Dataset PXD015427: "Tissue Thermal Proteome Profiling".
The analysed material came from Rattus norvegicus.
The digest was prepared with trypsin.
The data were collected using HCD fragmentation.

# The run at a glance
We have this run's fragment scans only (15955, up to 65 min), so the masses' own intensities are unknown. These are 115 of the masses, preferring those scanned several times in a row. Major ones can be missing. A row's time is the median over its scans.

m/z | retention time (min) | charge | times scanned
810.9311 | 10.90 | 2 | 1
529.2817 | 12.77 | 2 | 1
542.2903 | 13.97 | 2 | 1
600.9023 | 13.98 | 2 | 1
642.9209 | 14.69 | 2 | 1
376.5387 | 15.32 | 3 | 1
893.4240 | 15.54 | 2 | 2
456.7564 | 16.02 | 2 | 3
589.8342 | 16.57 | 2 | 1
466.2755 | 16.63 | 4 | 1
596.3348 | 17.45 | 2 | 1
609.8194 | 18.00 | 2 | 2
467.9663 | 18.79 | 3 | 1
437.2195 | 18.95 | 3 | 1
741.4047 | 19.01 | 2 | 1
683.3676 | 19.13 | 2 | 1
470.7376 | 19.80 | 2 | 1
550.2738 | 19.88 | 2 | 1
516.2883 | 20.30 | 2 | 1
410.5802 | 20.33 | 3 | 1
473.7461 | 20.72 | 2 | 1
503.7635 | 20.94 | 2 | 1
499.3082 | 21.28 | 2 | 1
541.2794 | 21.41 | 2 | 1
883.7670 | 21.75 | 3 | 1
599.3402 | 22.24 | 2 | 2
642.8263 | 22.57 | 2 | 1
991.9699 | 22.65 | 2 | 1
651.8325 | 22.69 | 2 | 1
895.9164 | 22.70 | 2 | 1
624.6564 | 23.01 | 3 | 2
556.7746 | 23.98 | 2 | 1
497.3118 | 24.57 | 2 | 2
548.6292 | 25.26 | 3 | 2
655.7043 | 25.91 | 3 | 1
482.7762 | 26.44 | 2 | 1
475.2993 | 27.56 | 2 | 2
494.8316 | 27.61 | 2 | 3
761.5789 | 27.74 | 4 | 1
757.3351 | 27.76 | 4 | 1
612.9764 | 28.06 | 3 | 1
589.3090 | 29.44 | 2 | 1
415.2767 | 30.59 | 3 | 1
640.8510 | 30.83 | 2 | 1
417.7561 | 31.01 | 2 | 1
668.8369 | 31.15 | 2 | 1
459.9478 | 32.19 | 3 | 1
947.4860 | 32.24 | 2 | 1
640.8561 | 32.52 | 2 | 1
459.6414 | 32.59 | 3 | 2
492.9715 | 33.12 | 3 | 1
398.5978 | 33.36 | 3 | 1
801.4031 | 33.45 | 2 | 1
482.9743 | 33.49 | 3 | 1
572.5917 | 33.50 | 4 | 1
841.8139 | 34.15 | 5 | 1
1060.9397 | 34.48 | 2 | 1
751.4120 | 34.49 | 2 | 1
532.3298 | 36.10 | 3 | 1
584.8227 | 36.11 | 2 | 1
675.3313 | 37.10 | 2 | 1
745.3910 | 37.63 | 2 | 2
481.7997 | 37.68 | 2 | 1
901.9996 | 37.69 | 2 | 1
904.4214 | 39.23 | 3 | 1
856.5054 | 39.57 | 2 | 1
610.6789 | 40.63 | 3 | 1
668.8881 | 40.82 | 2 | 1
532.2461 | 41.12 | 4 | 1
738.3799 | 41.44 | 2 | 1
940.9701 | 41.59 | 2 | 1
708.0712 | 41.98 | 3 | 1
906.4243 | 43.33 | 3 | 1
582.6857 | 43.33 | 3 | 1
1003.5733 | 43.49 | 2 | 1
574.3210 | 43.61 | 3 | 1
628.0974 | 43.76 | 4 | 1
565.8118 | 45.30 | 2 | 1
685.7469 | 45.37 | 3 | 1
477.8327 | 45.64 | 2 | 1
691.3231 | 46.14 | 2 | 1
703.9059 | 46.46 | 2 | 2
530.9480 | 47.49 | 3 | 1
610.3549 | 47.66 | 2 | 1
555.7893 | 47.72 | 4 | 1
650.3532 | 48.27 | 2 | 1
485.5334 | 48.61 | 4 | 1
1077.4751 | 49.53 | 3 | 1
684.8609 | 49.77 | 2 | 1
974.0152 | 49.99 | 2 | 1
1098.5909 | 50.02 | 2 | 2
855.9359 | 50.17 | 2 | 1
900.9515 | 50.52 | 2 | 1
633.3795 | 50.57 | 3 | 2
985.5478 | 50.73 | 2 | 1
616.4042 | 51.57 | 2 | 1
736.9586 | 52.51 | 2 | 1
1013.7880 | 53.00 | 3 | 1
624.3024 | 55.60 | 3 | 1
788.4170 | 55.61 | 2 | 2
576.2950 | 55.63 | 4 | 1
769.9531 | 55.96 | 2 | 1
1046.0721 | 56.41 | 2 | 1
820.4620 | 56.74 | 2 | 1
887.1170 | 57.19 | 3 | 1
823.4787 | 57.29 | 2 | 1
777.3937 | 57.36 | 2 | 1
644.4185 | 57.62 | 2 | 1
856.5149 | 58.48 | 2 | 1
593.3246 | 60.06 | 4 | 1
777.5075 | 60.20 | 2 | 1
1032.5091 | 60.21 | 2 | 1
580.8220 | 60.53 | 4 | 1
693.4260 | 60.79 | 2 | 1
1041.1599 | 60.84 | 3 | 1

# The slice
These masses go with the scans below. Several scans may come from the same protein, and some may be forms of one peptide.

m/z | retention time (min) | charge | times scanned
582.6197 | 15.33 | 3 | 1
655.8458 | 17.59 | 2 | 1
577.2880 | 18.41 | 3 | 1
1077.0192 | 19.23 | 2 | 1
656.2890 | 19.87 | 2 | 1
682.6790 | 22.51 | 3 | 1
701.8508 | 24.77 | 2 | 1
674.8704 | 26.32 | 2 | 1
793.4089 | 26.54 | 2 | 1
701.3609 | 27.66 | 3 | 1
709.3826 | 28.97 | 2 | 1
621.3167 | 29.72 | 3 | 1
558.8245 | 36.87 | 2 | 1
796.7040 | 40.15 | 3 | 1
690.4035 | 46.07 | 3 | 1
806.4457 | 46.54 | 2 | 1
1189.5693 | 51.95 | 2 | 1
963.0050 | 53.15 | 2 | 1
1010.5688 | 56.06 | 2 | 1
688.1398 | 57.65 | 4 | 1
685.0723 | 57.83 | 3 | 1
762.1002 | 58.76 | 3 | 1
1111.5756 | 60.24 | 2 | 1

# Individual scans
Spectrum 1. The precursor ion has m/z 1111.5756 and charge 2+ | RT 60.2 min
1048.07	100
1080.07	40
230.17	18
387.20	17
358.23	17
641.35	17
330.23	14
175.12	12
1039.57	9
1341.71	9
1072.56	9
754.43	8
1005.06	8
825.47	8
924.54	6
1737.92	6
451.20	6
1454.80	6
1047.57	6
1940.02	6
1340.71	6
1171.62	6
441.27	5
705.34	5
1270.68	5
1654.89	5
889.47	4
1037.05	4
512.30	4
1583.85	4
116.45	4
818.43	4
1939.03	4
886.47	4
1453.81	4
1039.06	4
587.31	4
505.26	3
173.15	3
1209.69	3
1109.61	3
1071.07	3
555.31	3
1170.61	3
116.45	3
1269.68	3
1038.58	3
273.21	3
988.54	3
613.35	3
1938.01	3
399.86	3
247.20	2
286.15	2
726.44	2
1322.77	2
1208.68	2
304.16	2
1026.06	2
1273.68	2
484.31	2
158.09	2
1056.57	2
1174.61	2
Candidate: (tmt)-QM(ox)AEIAVNAVLTVADM(ox)ER
Assignment confidence: confident, 99%
Runners-up: none
Protein: T-complex protein 1 subunit epsilon (Cct5, Q68FQ0)
Fragment annotation: 175.12: y_1+, 304.16: y_2+, 451.20: y_3+, 358.23: b_1+, 505.26: b_2+, 705.34: b_4+, 818.43: b_5+, 889.47: b_6+, 988.54: b_7+, 158.09: y_1-NH3+, 286.15: y_2-H2O+, 387.20: y_3-CH4SO+, 886.47: y_8-CH4SO+, 1056.57: y_10-CH4SO+, 1170.61: y_11-CH4SO+, 1269.68: y_12-CH4SO+, 1340.71: y_13-CH4SO+, 1453.81: y_14-CH4SO+, 441.27: b_2-CH4SO+, 512.30: b_3-CH4SO+, 641.35: b_4-CH4SO+, 754.43: b_5-CH4SO+, 825.47: b_6-CH4SO+, 924.54: b_7-CH4SO+, 1038.58: b_8-CH4SO+, 1109.61: b_9-CH4SO+, 1208.68: b_10-CH4SO+, 330.23: a_1+, 230.17: cleaved tag, 1209.69: b_10-CH4SO+ isotope, 1341.71: y_13-CH4SO+ isotope, 1454.80: y_14-CH4SO+ isotope

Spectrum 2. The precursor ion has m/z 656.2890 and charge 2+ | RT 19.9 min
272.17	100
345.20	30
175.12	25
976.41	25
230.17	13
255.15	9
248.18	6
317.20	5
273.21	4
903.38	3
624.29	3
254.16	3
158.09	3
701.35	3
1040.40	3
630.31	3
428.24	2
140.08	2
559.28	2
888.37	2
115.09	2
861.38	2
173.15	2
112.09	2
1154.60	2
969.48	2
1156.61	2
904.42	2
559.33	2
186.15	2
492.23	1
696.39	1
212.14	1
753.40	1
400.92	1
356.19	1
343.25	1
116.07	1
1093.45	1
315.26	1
Candidate: (tmt)-N(deam)M(ox)MAAC(cam)DPR
Assignment confidence: probable, 95%
Runners-up: (tmt)-N(deam)MM(ox)AAC(cam)DPR - unlikely, 5%
Positional isomers that this scan does not fully resolve.
Protein: Tubulin beta-4B chain (Tubb4b, Q6P9T8) (or a close relative)
Fragment annotation, assuming the first: 175.12: y_1+, 272.17: y_2+, 345.20: b_1+, 492.23: b_2+, 1040.40: b_7+, 158.09: y_1-NH3+, 254.16: y_2-H2O+, 255.15: y_2-NH3+, 903.38: y_8-CH4SO+, 428.24: b_2-CH4SO+, 559.28: b_3-CH4SO+, 630.31: b_4-CH4SO+, 701.35: b_5-CH4SO+, 861.38: b_6-CH4SO+, 976.41: b_7-CH4SO+, 317.20: a_1+, 624.29: precursor-CH4SO++, 112.09: R-NH3 immonium, 230.17: cleaved tag

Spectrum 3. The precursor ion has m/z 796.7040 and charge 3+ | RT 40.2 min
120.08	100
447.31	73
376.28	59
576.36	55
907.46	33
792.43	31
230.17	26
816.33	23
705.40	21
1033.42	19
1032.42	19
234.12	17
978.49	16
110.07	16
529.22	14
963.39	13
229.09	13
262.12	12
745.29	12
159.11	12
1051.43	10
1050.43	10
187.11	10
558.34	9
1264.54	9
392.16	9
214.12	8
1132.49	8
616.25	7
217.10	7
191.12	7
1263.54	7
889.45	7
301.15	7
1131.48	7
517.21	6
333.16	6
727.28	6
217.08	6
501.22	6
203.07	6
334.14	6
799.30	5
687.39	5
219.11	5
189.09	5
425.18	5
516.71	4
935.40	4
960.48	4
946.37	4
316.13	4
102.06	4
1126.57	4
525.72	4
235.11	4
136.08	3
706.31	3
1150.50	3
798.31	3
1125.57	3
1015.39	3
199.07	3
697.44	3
Candidate: NNYHSEAFSVNFADSEEAK(tmt)
Assignment confidence: confident, 99%
Runners-up: none
Protein: Alpha-1-antiproteinase (Serpina1, P17475)
Fragment annotation: 376.28: y_1+, 447.31: y_2+, 576.36: y_3+, 705.40: y_4+, 792.43: y_5+, 907.46: y_6+, 978.49: y_7+, 1125.57: y_8+, 229.09: b_2+, 392.16: b_3+, 529.22: b_4+, 616.25: b_5+, 745.29: b_6+, 816.33: b_7+, 963.39: b_8+, 1050.43: b_9+, 525.72: b_9++, 1263.54: b_11+, 558.34: y_3-H2O+, 687.39: y_4-H2O+, 889.45: y_6-H2O+, 960.48: y_7-H2O+, 727.28: b_6-H2O+, 798.31: b_7-H2O+, 799.30: b_7-NH3+, 946.37: b_8-NH3+, 1032.42: b_9-H2O+, 516.71: b_9-H2O++, 1131.48: b_10-H2O+, 501.22: a_4+, 935.40: a_8+, 159.11: internal-SV-CO, 187.11: internal-SV, 189.09: internal-SE-CO, 191.12: internal-AF-CO, 199.07: internal-SE-H2O, 203.07: internal-DS, 214.12: internal-VN, 217.08: internal-SE, 217.10: internal-FS-H2O, 219.11: internal-AF, 234.12: internal-NF-CO, 235.11: internal-FS, 262.12: internal-NF, 301.15: internal-SVN, 333.16: internal-NFA, 334.14: internal-FAD, 425.18: internal-HSEA, 102.06: E immonium, 110.07: H immonium, 120.08: F immonium, 136.08: Y immonium, 230.17: cleaved tag, 1033.42: b_9-H2O+ isotope, 1051.43: b_9+ isotope, 1126.57: y_8+ isotope, 1132.49: b_10-H2O+ isotope, 1264.54: b_11+ isotope

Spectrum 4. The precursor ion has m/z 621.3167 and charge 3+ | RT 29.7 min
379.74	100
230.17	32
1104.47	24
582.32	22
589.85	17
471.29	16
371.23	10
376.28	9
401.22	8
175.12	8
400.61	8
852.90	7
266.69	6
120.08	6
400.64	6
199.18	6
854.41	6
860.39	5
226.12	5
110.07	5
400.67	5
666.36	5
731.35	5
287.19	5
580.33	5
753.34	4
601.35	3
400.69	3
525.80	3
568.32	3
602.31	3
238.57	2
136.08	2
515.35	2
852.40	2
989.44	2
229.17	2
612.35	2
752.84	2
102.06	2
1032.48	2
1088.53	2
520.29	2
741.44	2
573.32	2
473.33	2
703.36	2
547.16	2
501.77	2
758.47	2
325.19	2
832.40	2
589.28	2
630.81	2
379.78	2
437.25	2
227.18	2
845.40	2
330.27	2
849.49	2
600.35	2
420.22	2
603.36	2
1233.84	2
Candidate: (tmt)-GWEEEEDPERK(tmt)
Assignment confidence: confident, 99%
Runners-up: none
Protein: U4/U6.U5 tri-snRNP-associated protein 1 (Sart1, Q5XIW8)
Fragment annotation: 376.28: y_1+, 266.69: y_2++, 758.47: y_4+, 379.74: y_4++, 437.25: y_5++, 501.77: y_6++, 630.81: y_8++, 287.19: b_1+, 602.31: b_3+, 731.35: b_4+, 860.39: b_5+, 989.44: b_6+, 1104.47: b_7+, 515.35: y_2-NH3+, 741.44: y_4-NH3+, 371.23: y_4-NH3++, 703.36: a_4+, 832.40: a_5+, 102.06: E immonium, 230.17: cleaved tag

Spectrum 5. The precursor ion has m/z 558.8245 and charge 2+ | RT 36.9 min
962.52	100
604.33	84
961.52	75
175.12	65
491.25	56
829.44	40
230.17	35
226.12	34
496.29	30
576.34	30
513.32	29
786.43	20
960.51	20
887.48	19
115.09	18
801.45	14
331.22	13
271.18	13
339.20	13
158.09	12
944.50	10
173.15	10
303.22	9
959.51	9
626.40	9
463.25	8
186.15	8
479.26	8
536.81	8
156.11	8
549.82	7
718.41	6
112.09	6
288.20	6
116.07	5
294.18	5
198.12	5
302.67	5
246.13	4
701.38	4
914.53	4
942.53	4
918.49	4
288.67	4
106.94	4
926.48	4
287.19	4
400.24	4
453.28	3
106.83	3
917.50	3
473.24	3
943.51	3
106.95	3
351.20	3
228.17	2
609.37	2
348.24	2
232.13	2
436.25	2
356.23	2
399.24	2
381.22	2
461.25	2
Candidate: (tmt)-TC(cam)LPQIR
Assignment confidence: confident, 99%
Runners-up: none
Protein: Copine 3 (Cpne3, D3ZLA3)
Fragment annotation: 175.12: y_1+, 288.20: y_2+, 513.32: y_4+, 626.40: y_5+, 786.43: y_6+, 331.22: b_1+, 491.25: b_2+, 604.33: b_3+, 701.38: b_4+, 829.44: b_5+, 942.53: b_6+, 158.09: y_1-NH3+, 271.18: y_2-NH3+, 399.24: y_3-NH3+, 496.29: y_4-NH3+, 609.37: y_5-NH3+, 473.24: b_2-H2O+, 303.22: a_1+, 463.25: a_2+, 576.34: a_3+, 801.45: a_5+, 914.53: a_6+, 549.82: precursor-H2O++, 198.12: internal-PQ-CO, 226.12: internal-PQ, 339.20: internal-LPQ, 112.09: R-NH3 immonium, 230.17: cleaved tag

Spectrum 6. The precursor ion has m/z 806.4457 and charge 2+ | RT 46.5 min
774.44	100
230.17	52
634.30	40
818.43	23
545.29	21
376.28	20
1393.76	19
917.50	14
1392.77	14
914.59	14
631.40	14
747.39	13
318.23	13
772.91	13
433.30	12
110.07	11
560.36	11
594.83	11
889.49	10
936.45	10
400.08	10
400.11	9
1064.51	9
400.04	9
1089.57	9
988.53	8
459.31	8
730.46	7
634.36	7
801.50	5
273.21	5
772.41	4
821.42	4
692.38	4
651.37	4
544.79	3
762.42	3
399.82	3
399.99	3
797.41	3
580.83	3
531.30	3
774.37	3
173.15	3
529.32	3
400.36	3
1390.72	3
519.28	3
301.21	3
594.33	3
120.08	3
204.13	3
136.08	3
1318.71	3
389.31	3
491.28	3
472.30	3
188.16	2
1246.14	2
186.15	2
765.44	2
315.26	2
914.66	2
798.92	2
Candidate: (tmt)-AW(diox)DIAVATM(ox)K(tmt)
Assignment confidence: probable, 90%
Runners-up: none
Protein: Peptidyl-prolyl cis-trans isomerase FKBP4 (Fkbp4, Q9QVC8)
Fragment annotation: 376.28: y_1+, 301.21: b_1+, 519.28: b_2+, 634.30: b_3+, 747.39: b_4+, 818.43: b_5+, 917.50: b_6+, 988.53: b_7+, 1089.57: b_8+, 459.31: y_2-CH4SO+, 560.36: y_3-CH4SO+, 631.40: y_4-CH4SO+, 730.46: y_5-CH4SO+, 801.50: y_6-CH4SO+, 914.59: y_7-CH4SO+, 273.21: a_1+, 491.28: a_2+, 889.49: a_6+, 774.44: precursor-CH4SO++, 230.17: cleaved tag

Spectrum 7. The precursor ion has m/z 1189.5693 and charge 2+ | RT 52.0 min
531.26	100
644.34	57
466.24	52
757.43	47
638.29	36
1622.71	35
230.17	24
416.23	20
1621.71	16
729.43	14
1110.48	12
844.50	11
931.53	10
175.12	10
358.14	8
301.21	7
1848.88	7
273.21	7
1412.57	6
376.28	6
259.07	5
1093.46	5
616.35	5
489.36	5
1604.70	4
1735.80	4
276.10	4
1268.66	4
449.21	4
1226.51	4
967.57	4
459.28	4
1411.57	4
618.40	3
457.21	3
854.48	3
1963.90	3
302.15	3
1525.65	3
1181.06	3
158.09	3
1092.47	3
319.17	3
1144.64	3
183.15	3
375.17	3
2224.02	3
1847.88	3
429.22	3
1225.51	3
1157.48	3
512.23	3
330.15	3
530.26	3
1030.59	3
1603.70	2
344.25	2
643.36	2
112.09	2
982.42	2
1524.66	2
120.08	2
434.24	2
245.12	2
Candidate: (tmt)-ADDLLPLGEDQTQDGDFGSR
Assignment confidence: confident, 99%
Runners-up: none
Protein: U4/U6.U5 tri-snRNP-associated protein 1 (Sart1, Q5XIW8)
Fragment annotation: 175.12: y_1+, 319.17: y_3+, 466.24: y_4+, 638.29: y_6+, 982.42: y_9+, 1110.48: y_10+, 1225.51: y_11+, 1411.57: y_13+, 1524.66: y_14+, 1621.71: y_15+, 1847.88: y_17+, 301.21: b_1+, 416.23: b_2+, 531.26: b_3+, 644.34: b_4+, 757.43: b_5+, 854.48: b_6+, 967.57: b_7+, 1268.66: b_10+, 158.09: y_1-NH3+, 245.12: y_2-NH3+, 302.15: y_3-NH3+, 449.21: y_4-NH3+, 1092.47: y_10-H2O+, 1093.46: y_10-NH3+, 1603.70: y_15-H2O+, 273.21: a_1+, 616.35: a_4+, 729.43: a_5+, 1181.06: precursor-NH3++, 512.23: internal-PLGED, 112.09: R-NH3 immonium, 120.08: F immonium, 230.17: cleaved tag, 1226.51: y_11+ isotope, 1604.70: y_15-H2O+ isotope

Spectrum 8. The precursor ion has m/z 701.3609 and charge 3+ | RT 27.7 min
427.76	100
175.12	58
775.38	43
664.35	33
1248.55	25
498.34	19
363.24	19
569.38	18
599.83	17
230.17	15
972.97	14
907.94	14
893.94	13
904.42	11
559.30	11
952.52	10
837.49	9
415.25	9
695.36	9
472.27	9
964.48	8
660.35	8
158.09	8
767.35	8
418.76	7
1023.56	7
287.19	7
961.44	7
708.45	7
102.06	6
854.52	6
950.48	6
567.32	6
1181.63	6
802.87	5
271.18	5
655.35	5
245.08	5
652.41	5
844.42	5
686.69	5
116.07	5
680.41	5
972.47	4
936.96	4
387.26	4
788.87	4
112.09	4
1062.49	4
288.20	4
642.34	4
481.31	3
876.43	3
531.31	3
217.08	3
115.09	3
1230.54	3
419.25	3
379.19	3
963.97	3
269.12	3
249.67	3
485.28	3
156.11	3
Candidate: (tmt)-GQGSTDEGTADERAPLIR
Assignment confidence: confident, 99%
Runners-up: none
Protein: Lysosome membrane protein 2 (Scarb2, P27615)
Fragment annotation: 175.12: y_1+, 288.20: y_2+, 498.34: y_4+, 249.67: y_4++, 569.38: y_5+, 363.24: y_6++, 854.52: y_7+, 427.76: y_7++, 485.28: y_8++, 599.83: y_11++, 664.35: y_12++, 844.42: y_16++, 287.19: b_1+, 415.25: b_2+, 472.27: b_3+, 559.30: b_4+, 660.35: b_5+, 775.38: b_6+, 904.42: b_7+, 961.44: b_8+, 1062.49: b_9+, 1248.55: b_11+, 767.35: b_13++, 802.87: b_14++, 907.94: b_16++, 964.48: b_17++, 158.09: y_1-NH3+, 271.18: y_2-NH3+, 481.31: y_4-NH3+, 708.45: y_6-NH3+, 837.49: y_7-NH3+, 418.76: y_7-H2O++, 419.25: y_7-NH3++, 952.52: y_8-NH3+, 1023.56: y_9-NH3+, 1181.63: y_11-NH3+, 655.35: y_12-H2O++, 642.34: b_5-H2O+, 1230.54: b_11-H2O+, 387.26: a_2+, 531.31: a_4+, 876.43: a_7+, 695.36: precursor-H2O+++, 217.08: internal-TD, 245.08: internal-DE, 102.06: E immonium, 112.09: R-NH3 immonium, 230.17: cleaved tag

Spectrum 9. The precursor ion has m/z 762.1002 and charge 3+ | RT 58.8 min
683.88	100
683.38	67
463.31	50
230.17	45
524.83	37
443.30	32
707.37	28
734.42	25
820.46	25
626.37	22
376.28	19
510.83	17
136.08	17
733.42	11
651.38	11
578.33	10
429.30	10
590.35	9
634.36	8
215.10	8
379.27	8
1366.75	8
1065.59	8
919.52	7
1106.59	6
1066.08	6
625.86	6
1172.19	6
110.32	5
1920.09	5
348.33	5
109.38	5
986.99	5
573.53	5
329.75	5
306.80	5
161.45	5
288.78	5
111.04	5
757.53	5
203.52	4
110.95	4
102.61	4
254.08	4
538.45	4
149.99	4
Candidate: (tmt)-K(tmt)VAQYMADVLEDSK(tmt)
Assignment confidence: confident, 99%
Runners-up: none
Protein: V-type proton ATPase subunit C 1 (Atp6v1c1, Q5FVI6)
Fragment annotation: 376.28: y_1+, 463.31: y_2+, 578.33: y_3+, 707.37: y_4+, 820.46: y_5+, 919.52: y_6+, 757.53: b_3+, 379.27: b_3++, 443.30: b_4++, 524.83: b_5++, 590.35: b_6++, 625.86: b_7++, 683.38: b_8++, 215.10: internal-DV, 136.08: Y immonium, 230.17: cleaved tag, 683.88: b_8++ isotope

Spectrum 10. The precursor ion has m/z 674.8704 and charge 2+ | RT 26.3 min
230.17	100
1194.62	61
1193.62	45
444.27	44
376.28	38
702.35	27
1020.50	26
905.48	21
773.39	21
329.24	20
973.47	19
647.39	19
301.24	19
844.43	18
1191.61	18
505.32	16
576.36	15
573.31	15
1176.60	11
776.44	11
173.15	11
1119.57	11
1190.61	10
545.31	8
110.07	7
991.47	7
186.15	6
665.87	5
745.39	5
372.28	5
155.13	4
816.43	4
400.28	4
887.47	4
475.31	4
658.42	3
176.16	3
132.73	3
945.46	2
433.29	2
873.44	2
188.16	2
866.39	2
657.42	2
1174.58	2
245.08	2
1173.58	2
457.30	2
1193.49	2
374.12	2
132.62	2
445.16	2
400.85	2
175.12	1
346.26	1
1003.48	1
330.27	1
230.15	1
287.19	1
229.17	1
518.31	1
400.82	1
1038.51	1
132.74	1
Candidate: (tmt)-VDEEAAEK(tmt)
Assignment confidence: confident, 99%
Runners-up: none
Protein: Tyrosine-protein kinase BAZ1B (Baz1b, A6J0E2)
Fragment annotation: 376.28: y_1+, 505.32: y_2+, 576.36: y_3+, 647.39: y_4+, 776.44: y_5+, 905.48: y_6+, 1020.50: y_7+, 329.24: b_1+, 444.27: b_2+, 573.31: b_3+, 702.35: b_4+, 773.39: b_5+, 844.43: b_6+, 973.47: b_7+, 887.47: y_6-H2O+, 1003.48: y_7-NH3+, 301.24: a_1+, 545.31: a_3+, 745.39: a_5+, 816.43: a_6+, 665.87: precursor-H2O++, 245.08: internal-DE, 374.12: internal-DEE, 445.16: internal-DEEA, 230.17: cleaved tag

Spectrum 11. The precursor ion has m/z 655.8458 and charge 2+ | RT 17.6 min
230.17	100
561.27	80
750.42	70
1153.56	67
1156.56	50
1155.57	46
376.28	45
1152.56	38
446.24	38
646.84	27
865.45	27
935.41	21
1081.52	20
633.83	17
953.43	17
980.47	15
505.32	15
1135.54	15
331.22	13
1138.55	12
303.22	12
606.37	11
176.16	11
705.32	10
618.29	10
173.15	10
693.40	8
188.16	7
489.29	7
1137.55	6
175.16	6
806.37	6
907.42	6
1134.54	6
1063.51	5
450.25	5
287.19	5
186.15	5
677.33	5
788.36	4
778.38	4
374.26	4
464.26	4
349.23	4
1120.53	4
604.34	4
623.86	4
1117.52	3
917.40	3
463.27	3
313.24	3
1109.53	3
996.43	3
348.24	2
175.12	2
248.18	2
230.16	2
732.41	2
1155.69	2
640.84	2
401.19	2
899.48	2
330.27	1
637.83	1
Candidate: (tmt)-TDDGSTEK(tmt)
Assignment confidence: confident, 99%
Runners-up: none
Protein: Scaffold attachment factor B1 (Safb, O88453)
Fragment annotation: 376.28: y_1+, 505.32: y_2+, 606.37: y_3+, 693.40: y_4+, 750.42: y_5+, 865.45: y_6+, 980.47: y_7+, 331.22: b_1+, 446.24: b_2+, 561.27: b_3+, 618.29: b_4+, 705.32: b_5+, 806.37: b_6+, 935.41: b_7+, 732.41: y_5-H2O+, 788.36: b_6-H2O+, 917.40: b_7-H2O+, 303.22: a_1+, 677.33: a_5+, 778.38: a_6+, 907.42: a_7+, 646.84: precursor-H2O++, 230.17: cleaved tag

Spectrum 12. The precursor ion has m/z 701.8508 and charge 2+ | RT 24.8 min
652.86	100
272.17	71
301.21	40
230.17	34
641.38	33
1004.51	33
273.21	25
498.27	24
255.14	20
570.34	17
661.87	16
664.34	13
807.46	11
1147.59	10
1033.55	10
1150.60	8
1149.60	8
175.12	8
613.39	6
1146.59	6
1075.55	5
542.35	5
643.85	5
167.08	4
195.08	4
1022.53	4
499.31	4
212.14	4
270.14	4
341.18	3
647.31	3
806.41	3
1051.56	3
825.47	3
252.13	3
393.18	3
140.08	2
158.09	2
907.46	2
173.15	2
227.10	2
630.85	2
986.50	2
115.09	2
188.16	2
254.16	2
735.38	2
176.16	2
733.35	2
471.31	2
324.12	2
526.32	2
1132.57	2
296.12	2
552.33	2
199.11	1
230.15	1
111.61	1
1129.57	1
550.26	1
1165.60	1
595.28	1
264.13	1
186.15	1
Candidate: (tmt)-APTAAPS(ph)PEPR
Assignment confidence: confident, 99%
Runners-up: none
Protein: Scaffold attachment factor B1 (Safb, O88453)
Fragment annotation: 175.12: y_1+, 272.17: y_2+, 498.27: y_4+, 301.21: b_1+, 499.31: b_3+, 570.34: b_4+, 641.38: b_5+, 158.09: y_1-NH3+, 254.16: y_2-H2O+, 255.14: y_2-NH3+, 664.34: y_6-H3PO4+, 735.38: y_7-H3PO4+, 806.41: y_8-H3PO4+, 907.46: y_9-H3PO4+, 1004.51: y_10-H3PO4+, 552.33: b_4-H2O+, 807.46: b_7-H3PO4+, 1033.55: b_9-H3PO4+, 273.21: a_1+, 471.31: a_3+, 542.35: a_4+, 613.39: a_5+, 652.86: precursor-H3PO4++, 199.11: internal-PT, 227.10: internal-PE, 252.13: internal-PTA-H2O, 270.14: internal-PTA, 341.18: internal-PTAA, 230.17: cleaved tag

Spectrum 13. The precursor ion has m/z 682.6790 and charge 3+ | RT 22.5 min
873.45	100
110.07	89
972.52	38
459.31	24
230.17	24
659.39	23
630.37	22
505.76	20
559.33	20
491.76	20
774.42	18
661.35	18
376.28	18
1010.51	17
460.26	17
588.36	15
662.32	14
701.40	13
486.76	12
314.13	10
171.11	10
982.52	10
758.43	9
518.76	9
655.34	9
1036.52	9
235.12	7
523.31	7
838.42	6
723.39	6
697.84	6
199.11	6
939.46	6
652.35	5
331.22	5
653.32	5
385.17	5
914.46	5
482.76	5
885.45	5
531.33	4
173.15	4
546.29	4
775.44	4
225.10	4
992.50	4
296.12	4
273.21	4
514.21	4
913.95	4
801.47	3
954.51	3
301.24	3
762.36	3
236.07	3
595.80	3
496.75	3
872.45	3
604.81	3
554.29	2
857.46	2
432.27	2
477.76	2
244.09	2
Candidate: (tmt)-TEVAAGDHPTDAEM(ox)K(tmt)
Assignment confidence: confident, 99%
Runners-up: none
Protein: Peptidyl-prolyl cis-trans isomerase FKBP4 (Fkbp4, Q9QVC8)
Fragment annotation: 376.28: y_1+, 523.31: y_2+, 652.35: y_3+, 723.39: y_4+, 838.42: y_5+, 939.46: y_6+, 1036.52: y_7+, 518.76: y_7++, 331.22: b_1+, 460.26: b_2+, 559.33: b_3+, 630.37: b_4+, 701.40: b_5+, 758.43: b_6+, 873.45: b_7+, 1010.51: b_8+, 505.76: b_8++, 554.29: b_9++, 604.81: b_10++, 662.32: b_11++, 697.84: b_12++, 762.36: b_13++, 459.31: y_2-CH4SO+, 588.36: y_3-CH4SO+, 659.39: y_4-CH4SO+, 774.42: y_5-CH4SO+, 972.52: y_7-CH4SO+, 486.76: y_7-CH4SO++, 992.50: b_8-H2O+, 496.75: b_8-H2O++, 595.80: b_10-H2O++, 653.32: b_11-H2O++, 432.27: a_2+, 531.33: a_3+, 982.52: a_8+, 661.35: precursor-CH4SO+++, 171.11: internal-VA, 199.11: internal-PT, 235.12: internal-HP, 244.09: internal-AGD, 296.12: internal-PTD-H2O, 314.13: internal-PTD, 385.17: internal-PTDA, 514.21: internal-PTDAE, 110.07: H immonium, 230.17: cleaved tag

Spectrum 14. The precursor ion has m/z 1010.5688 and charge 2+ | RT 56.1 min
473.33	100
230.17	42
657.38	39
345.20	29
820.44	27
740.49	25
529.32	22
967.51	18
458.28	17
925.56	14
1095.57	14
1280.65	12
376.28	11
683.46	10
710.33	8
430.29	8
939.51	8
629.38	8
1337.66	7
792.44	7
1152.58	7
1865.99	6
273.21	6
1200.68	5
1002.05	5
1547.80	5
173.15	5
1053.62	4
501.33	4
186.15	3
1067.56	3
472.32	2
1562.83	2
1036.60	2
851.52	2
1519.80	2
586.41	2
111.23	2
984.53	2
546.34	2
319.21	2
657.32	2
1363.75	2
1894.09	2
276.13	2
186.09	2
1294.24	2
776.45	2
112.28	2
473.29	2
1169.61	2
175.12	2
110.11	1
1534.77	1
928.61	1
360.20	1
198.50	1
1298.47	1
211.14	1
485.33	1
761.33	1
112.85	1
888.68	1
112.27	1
Candidate: (tmt)-DLAQYFQGQGPLPK(tmt)
Assignment confidence: confident, 99%
Runners-up: none
Protein: Interferon regulatory factor 9 (Irf9, A0A8I5ZQE9)
Fragment annotation: 376.28: y_1+, 473.33: y_2+, 586.41: y_3+, 683.46: y_4+, 740.49: y_5+, 925.56: y_7+, 1053.62: y_8+, 1200.68: y_9+, 1363.75: y_10+, 1562.83: y_12+, 345.20: b_1+, 458.28: b_2+, 529.32: b_3+, 657.38: b_4+, 820.44: b_5+, 967.51: b_6+, 1095.57: b_7+, 1152.58: b_8+, 1280.65: b_9+, 1337.66: b_10+, 1547.80: b_12+, 851.52: y_6-NH3+, 1036.60: y_8-NH3+, 430.29: a_2+, 501.33: a_3+, 629.38: a_4+, 792.44: a_5+, 939.51: a_6+, 1067.56: a_7+, 1002.05: precursor-NH3++, 186.09: internal-QG, 211.14: internal-PL, 276.13: internal-FQ, 230.17: cleaved tag

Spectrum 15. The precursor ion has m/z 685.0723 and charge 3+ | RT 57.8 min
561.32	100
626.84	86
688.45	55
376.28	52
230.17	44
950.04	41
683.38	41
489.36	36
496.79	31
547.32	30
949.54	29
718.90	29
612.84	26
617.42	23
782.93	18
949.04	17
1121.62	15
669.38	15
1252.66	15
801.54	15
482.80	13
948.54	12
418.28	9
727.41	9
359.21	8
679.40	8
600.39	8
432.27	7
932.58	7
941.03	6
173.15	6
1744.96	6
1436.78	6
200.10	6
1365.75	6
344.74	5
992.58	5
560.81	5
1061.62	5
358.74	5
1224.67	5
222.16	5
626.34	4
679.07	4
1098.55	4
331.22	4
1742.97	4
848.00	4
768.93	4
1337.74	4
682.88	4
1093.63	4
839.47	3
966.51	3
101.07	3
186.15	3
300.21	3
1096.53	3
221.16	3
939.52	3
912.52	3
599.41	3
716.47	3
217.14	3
Candidate: (tmt)-EK(tmt)FEEMIAQIK(tmt)
Assignment confidence: confident, 99%
Runners-up: none
Protein: T-complex protein 1 subunit epsilon (Cct5, Q68FQ0)
Fragment annotation: 376.28: y_1+, 489.36: y_2+, 617.42: y_3+, 688.45: y_4+, 801.54: y_5+, 932.58: y_6+, 1061.62: y_7+, 1337.74: y_9+, 848.00: y_10++, 359.21: b_1+, 716.47: b_2+, 358.74: b_2++, 432.27: b_3++, 992.58: b_4+, 496.79: b_4++, 1121.62: b_5+, 561.32: b_5++, 1252.66: b_6+, 626.84: b_6++, 1365.75: b_7+, 683.38: b_7++, 1436.78: b_8+, 718.90: b_8++, 782.93: b_9++, 839.47: b_10++, 599.41: y_3-H2O+, 600.39: y_3-NH3+, 331.22: a_1+, 1093.63: a_5+, 1224.67: a_6+, 679.07: precursor-H2O+++, 679.40: precursor-NH3+++, 200.10: internal-AQ, 101.07: Q immonium, 230.17: cleaved tag

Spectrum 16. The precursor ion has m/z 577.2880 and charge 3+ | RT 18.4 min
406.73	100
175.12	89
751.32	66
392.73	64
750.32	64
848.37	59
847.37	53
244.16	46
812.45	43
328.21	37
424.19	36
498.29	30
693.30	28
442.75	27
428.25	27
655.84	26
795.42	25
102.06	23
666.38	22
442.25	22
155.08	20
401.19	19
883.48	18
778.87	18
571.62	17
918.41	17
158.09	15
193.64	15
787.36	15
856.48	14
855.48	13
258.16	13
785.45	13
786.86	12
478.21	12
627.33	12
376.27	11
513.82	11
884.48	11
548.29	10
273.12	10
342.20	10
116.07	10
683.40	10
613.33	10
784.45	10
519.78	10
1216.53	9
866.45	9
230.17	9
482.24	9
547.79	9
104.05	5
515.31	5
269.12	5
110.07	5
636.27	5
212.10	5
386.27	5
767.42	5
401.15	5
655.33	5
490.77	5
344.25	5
Candidate: (tmt)-REPAEAPGGGTGMDR
Assignment confidence: confident, 99%
Runners-up: none
Protein: Scaffold attachment factor B1 (Safb, O88453)
Fragment annotation: 175.12: y_1+, 478.21: y_4+, 636.27: y_6+, 693.30: y_7+, 750.32: y_8+, 847.37: y_9+, 424.19: y_9++, 918.41: y_10+, 386.27: b_1+, 193.64: b_1++, 515.31: b_2+, 258.16: b_2++, 683.40: b_4+, 342.20: b_4++, 812.45: b_5+, 406.73: b_5++, 883.48: b_6+, 442.25: b_6++, 490.77: b_7++, 547.79: b_9++, 655.33: b_12++, 158.09: y_1-NH3+, 273.12: y_2-NH3+, 498.29: b_2-NH3+, 666.38: b_4-NH3+, 795.42: b_5-NH3+, 866.45: b_6-NH3+, 784.45: a_5+, 855.48: a_6+, 155.08: internal-PG, 212.10: internal-PGG, 269.12: internal-PGGG, 102.06: E immonium, 104.05: M immonium, 230.17: cleaved tag, 548.29: b_9++ isotope, 856.48: a_6+ isotope

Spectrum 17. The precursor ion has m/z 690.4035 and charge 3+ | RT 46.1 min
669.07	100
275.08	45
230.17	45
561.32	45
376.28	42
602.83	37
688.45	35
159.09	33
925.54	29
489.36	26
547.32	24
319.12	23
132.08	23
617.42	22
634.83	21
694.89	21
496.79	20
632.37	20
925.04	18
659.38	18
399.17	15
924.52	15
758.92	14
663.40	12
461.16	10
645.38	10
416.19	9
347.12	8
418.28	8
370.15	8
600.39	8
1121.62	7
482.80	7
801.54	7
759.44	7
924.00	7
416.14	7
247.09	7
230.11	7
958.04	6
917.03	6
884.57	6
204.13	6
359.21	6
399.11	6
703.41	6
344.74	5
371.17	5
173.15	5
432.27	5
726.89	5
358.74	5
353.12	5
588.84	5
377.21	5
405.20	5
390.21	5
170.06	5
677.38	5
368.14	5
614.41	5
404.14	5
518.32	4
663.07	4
Against scan 15, this peptide measures about 15.99 Da heavier. Shared peaks include that scan's b_4++, b_5+, b_5++, y_1+, y_2+, y_3+, y_4+ and y_5+. Moved by the same mass, divided by the ion's charge: scan 15's b_6++ to 634.83, b_8++ to 726.89.
Candidate: (tmt)-EK(tmt)FEEM(ox)IAQIK(tmt)
Assignment confidence: confident, 99%
Runners-up: none
Protein: T-complex protein 1 subunit epsilon (Cct5, Q68FQ0)
Fragment annotation: 376.28: y_1+, 489.36: y_2+, 617.42: y_3+, 688.45: y_4+, 801.54: y_5+, 359.21: b_1+, 358.74: b_2++, 432.27: b_3++, 496.79: b_4++, 1121.62: b_5+, 561.32: b_5++, 634.83: b_6++, 726.89: b_8++, 600.39: y_3-NH3+, 884.57: y_6-CH4SO+, 669.07: precursor-CH4SO+++, 230.17: cleaved tag

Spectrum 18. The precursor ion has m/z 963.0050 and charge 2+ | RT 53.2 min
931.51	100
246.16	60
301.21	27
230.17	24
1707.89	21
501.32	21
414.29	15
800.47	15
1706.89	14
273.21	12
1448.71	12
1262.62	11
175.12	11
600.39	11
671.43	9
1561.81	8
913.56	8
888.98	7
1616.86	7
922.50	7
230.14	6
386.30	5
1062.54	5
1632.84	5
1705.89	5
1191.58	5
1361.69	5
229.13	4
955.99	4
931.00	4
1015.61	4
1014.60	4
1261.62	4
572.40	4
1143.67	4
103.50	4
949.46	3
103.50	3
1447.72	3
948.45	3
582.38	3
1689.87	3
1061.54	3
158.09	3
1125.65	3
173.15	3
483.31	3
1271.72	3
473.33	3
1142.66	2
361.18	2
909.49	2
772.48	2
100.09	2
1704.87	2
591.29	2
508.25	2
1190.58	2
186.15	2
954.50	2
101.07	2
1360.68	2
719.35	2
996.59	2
Candidate: (tmt)-ALSVAELTQQM(ox)FDAR
Assignment confidence: confident, 99%
Runners-up: none
Protein: a variant or close relative of Tubulin beta-4B chain (Tubb4b, Q6P9T8)
Fragment annotation: 175.12: y_1+, 246.16: y_2+, 361.18: y_3+, 508.25: y_4+, 301.21: b_1+, 414.29: b_2+, 501.32: b_3+, 600.39: b_4+, 671.43: b_5+, 800.47: b_6+, 913.56: b_7+, 1014.60: b_8+, 1142.66: b_9+, 158.09: y_1-NH3+, 229.13: y_2-NH3+, 591.29: y_5-CH4SO+, 719.35: y_6-CH4SO+, 948.45: y_8-CH4SO+, 1061.54: y_9-CH4SO+, 1190.58: y_10-CH4SO+, 1261.62: y_11-CH4SO+, 1360.68: y_12-CH4SO+, 1447.72: y_13-CH4SO+, 483.31: b_3-H2O+, 582.38: b_4-H2O+, 996.59: b_8-H2O+, 273.21: a_1+, 386.30: a_2+, 473.33: a_3+, 572.40: a_4+, 772.48: a_6+, 931.00: precursor-CH4SO++, 954.50: precursor-NH3++, 101.07: Q immonium, 230.17: cleaved tag, 949.46: y_8-CH4SO+ isotope, 1015.61: b_8+ isotope

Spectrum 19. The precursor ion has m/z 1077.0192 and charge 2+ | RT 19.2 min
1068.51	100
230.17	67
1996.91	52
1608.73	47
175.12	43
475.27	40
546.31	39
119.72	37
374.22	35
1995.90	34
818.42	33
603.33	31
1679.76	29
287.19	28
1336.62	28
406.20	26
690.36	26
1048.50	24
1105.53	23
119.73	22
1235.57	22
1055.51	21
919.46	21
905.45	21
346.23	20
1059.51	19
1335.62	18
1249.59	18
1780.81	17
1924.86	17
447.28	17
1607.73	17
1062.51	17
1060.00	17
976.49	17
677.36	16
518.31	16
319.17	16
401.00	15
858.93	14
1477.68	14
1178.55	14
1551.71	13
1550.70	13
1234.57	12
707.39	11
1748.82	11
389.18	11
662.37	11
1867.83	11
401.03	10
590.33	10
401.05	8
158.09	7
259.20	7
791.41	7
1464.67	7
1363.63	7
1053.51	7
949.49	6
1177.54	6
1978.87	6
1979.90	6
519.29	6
Candidate: (tmt)-GSTAGSQSAEEQNSALSGSR
Assignment confidence: confident, 99%
Runners-up: none
Protein: Deoxynucleotidyltransferase, terminal, interacting protein 2 (Dnttip2, D3ZHM7)
Fragment annotation: 175.12: y_1+, 319.17: y_3+, 406.20: y_4+, 519.29: y_5+, 590.33: y_6+, 677.36: y_7+, 791.41: y_8+, 919.46: y_9+, 1048.50: y_10+, 1177.54: y_11+, 1335.62: y_13+, 1550.70: y_15+, 1607.73: y_16+, 287.19: b_1+, 374.22: b_2+, 475.27: b_3+, 546.31: b_4+, 603.33: b_5+, 690.36: b_6+, 818.42: b_7+, 905.45: b_8+, 976.49: b_9+, 1105.53: b_10+, 1234.57: b_11+, 158.09: y_1-NH3+, 389.18: y_4-NH3+, 259.20: a_1+, 346.23: a_2+, 447.28: a_3+, 518.31: a_4+, 662.37: a_6+, 1068.51: precursor-NH3++, 230.17: cleaved tag, 1336.62: y_13+ isotope, 1551.71: y_15+ isotope

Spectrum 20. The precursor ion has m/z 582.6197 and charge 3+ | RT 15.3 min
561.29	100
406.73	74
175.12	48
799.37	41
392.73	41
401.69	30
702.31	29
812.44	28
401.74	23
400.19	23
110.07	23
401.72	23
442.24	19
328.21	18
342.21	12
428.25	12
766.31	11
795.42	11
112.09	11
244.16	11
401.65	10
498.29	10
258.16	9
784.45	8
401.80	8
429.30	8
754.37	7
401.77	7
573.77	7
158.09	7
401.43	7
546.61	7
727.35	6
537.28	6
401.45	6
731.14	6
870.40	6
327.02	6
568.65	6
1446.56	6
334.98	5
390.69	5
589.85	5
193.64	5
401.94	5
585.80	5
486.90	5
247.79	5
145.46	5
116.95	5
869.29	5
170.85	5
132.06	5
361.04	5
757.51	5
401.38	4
Compared with scan 16, this peptide measures about 16.00 Da heavier. Recurring here: scan 16's b_1++, b_2++, b_4++, b_5+, b_5++, b_6++ and y_1+. Moved by the same mass: that scan's y_8+ to 766.31.
Candidate: (tmt)-REPAEAPGGGTGM(ox)DR
Assignment confidence: confident, 99%
Runners-up: none
Protein: Scaffold attachment factor B1 (Safb, O88453)
Fragment annotation: 175.12: y_1+, 766.31: y_8+, 193.64: b_1++, 258.16: b_2++, 342.21: b_4++, 812.44: b_5+, 406.73: b_5++, 442.24: b_6++, 158.09: y_1-NH3+, 702.31: y_8-CH4SO+, 799.37: y_9-CH4SO+, 498.29: b_2-NH3+, 795.42: b_5-NH3+, 784.45: a_5+, 561.29: precursor-CH4SO+++, 112.09: R-NH3 immonium

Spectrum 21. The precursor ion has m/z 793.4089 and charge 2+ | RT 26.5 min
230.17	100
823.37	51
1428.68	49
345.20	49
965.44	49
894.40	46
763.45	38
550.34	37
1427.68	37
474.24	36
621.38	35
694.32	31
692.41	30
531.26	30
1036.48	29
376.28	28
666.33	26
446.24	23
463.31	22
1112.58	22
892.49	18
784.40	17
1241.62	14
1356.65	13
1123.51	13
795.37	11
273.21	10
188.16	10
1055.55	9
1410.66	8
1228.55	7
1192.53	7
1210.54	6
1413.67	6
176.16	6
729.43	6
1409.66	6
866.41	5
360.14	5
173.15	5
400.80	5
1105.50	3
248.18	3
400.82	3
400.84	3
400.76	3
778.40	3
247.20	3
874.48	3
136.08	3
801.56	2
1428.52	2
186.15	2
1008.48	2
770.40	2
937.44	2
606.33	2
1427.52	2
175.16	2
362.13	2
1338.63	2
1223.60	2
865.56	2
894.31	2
Candidate: (tmt)-DEGYEAAASSK(tmt)
Assignment confidence: confident, 99%
Runners-up: none
Protein: U4/U6.U5 tri-snRNP-associated protein 1 (Sart1, Q5XIW8)
Fragment annotation: 376.28: y_1+, 463.31: y_2+, 550.34: y_3+, 621.38: y_4+, 692.41: y_5+, 763.45: y_6+, 892.49: y_7+, 1055.55: y_8+, 1112.58: y_9+, 1241.62: y_10+, 345.20: b_1+, 474.24: b_2+, 531.26: b_3+, 694.32: b_4+, 823.37: b_5+, 894.40: b_6+, 965.44: b_7+, 1036.48: b_8+, 1123.51: b_9+, 1210.54: b_10+, 874.48: y_7-H2O+, 1223.60: y_10-H2O+, 1105.50: b_9-H2O+, 1192.53: b_10-H2O+, 446.24: a_2+, 666.33: a_4+, 795.37: a_5+, 866.41: a_6+, 937.44: a_7+, 1008.48: a_8+, 784.40: precursor-H2O++, 136.08: Y immonium, 230.17: cleaved tag

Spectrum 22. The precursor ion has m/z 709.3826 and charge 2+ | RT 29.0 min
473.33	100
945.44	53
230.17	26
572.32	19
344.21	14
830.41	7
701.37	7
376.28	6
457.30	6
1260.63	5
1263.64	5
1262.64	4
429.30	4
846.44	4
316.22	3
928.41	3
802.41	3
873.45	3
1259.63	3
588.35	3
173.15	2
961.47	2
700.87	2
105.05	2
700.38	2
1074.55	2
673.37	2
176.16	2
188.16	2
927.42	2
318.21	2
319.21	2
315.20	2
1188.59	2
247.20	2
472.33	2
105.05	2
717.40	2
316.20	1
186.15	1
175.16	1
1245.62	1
Candidate: (tmt)-NLDEEDPK(tmt)
Assignment confidence: confident, 99%
Runners-up: none
Protein: Deoxynucleotidyltransferase, terminal, interacting protein 2 (Dnttip2, D3ZHM7)
Fragment annotation: 376.28: y_1+, 473.33: y_2+, 588.35: y_3+, 717.40: y_4+, 846.44: y_5+, 961.47: y_6+, 1074.55: y_7+, 344.21: b_1+, 457.30: b_2+, 572.32: b_3+, 701.37: b_4+, 830.41: b_5+, 945.44: b_6+, 927.42: b_6-H2O+, 928.41: b_6-NH3+, 316.22: a_1+, 429.30: a_2+, 673.37: a_4+, 802.41: a_5+, 700.38: precursor-H2O++, 700.87: precursor-NH3++, 230.17: cleaved tag

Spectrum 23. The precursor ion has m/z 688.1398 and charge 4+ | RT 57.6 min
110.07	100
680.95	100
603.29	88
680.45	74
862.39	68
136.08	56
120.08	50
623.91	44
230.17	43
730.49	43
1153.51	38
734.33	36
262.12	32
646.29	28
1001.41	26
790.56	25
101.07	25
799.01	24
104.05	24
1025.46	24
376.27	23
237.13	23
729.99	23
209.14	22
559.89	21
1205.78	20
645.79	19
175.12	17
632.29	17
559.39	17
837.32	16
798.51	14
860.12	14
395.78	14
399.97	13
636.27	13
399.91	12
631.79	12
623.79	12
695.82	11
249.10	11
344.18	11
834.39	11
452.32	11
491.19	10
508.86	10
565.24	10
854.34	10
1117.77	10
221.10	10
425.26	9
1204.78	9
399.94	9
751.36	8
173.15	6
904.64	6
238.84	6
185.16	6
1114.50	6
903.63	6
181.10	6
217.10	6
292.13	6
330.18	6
Candidate: (tmt)-GSNDMQYQHVIETLIGK(tmt)K(tmt) via the M+1 peak
Assignment confidence: confident, 99%
Runners-up: none
Protein: T-complex protein 1 subunit epsilon (Cct5, Q68FQ0)
Fragment annotation: 376.27: y_1+, 790.56: y_3+, 395.78: y_3++, 903.63: y_4+, 452.32: y_4++, 508.86: y_5++, 1117.77: y_6+, 559.39: y_6++, 623.91: y_7++, 680.45: y_8++, 729.99: y_9++, 798.51: y_10++, 603.29: b_4+, 734.33: b_5+, 862.39: b_6+, 1025.46: b_7+, 1153.51: b_8+, 645.79: b_9++, 834.39: a_6+, 209.14: internal-HV-CO, 237.13: internal-HV, 292.13: internal-QY, 344.18: internal-IET, 101.07: Q immonium, 104.05: M immonium, 110.07: H immonium, 136.08: Y immonium, 230.17: cleaved tag, 559.89: y_6++ isotope, 646.29: b_9++ isotope, 680.95: y_8++ isotope, 730.49: y_9++ isotope, 799.01: y_10++ isotope, 904.64: y_4+ isotope

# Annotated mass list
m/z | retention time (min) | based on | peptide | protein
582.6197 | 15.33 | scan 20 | (tmt)-REPAEAPGGGTGM(ox)DR | Safb
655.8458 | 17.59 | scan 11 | (tmt)-TDDGSTEK(tmt) | Safb
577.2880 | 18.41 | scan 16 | (tmt)-REPAEAPGGGTGMDR | Safb
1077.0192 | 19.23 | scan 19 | (tmt)-GSTAGSQSAEEQNSALSGSR | Dnttip2
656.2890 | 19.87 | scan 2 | (tmt)-N(deam)M(ox)MAAC(cam)DPR (site uncertain) | Tubb4b (or a close relative)
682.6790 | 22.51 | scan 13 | (tmt)-TEVAAGDHPTDAEM(ox)K(tmt) | Fkbp4
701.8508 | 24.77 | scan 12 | (tmt)-APTAAPS(ph)PEPR | Safb
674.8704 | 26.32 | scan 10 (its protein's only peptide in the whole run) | (tmt)-VDEEAAEK(tmt) | Baz1b (rests on one peptide)
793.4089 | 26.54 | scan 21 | (tmt)-DEGYEAAASSK(tmt) | Sart1
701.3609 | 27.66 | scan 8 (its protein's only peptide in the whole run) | (tmt)-GQGSTDEGTADERAPLIR | Scarb2 (rests on one peptide)
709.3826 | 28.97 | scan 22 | (tmt)-NLDEEDPK(tmt) | Dnttip2
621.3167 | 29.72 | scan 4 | (tmt)-GWEEEEDPERK(tmt) | Sart1
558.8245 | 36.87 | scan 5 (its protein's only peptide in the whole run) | (tmt)-TC(cam)LPQIR | Cpne3 (rests on one peptide)
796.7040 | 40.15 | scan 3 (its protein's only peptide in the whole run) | NNYHSEAFSVNFADSEEAK(tmt) | Serpina1 (rests on one peptide)
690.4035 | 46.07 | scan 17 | (tmt)-EK(tmt)FEEM(ox)IAQIK(tmt) | Cct5
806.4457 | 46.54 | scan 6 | (tmt)-AW(diox)DIAVATM(ox)K(tmt) | Fkbp4
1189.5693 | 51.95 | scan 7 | (tmt)-ADDLLPLGEDQTQDGDFGSR | Sart1
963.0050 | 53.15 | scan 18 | (tmt)-ALSVAELTQQM(ox)FDAR | a variant or close relative of Tubb4b
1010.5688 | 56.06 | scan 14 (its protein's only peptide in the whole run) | (tmt)-DLAQYFQGQGPLPK(tmt) | Irf9 (rests on one peptide)
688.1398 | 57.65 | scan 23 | (tmt)-GSNDMQYQHVIETLIGK(tmt)K(tmt) via the M+1 peak | Cct5
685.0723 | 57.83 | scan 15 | (tmt)-EK(tmt)FEEMIAQIK(tmt) | Cct5
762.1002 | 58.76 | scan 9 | (tmt)-K(tmt)VAQYMADVLEDSK(tmt) | Atp6v1c1
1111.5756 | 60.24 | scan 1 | (tmt)-QM(ox)AEIAVNAVLTVADM(ox)ER | Cct5

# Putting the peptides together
- Scans 1, 15, 17 and 23: 3 peptides of T-complex protein 1 subunit epsilon (Cct5, Q68FQ0). These scans cover residues 184-201, 283-293 and 497-514 of its 541 residues.
- Scans 2 and 18: 2 peptides of Tubulin beta-4B chain (Tubb4b, Q6P9T8) or of its close relatives.
- Scans 4, 7 and 21: 3 peptides of U4/U6.U5 tri-snRNP-associated protein 1 (Sart1, Q5XIW8). These scans cover residues 99-109, 420-439 and 544-554 of its 806 residues.
- Scans 6 and 13: 2 peptides of Peptidyl-prolyl cis-trans isomerase FKBP4 (Fkbp4, Q9QVC8). These scans cover residues 89-98 and 427-441 of its 458 residues.
- Scans 11, 12, 16 and 20: 3 peptides of Scaffold attachment factor B1 (Safb, O88453). These scans cover residues 317-331, 360-370 and 550-557 of its 931 residues.
- Scans 19 and 22: 2 peptides of Deoxynucleotidyltransferase, terminal, interacting protein 2 (Dnttip2, D3ZHM7). These scans cover residues 38-57 and 306-313 of its 761 residues.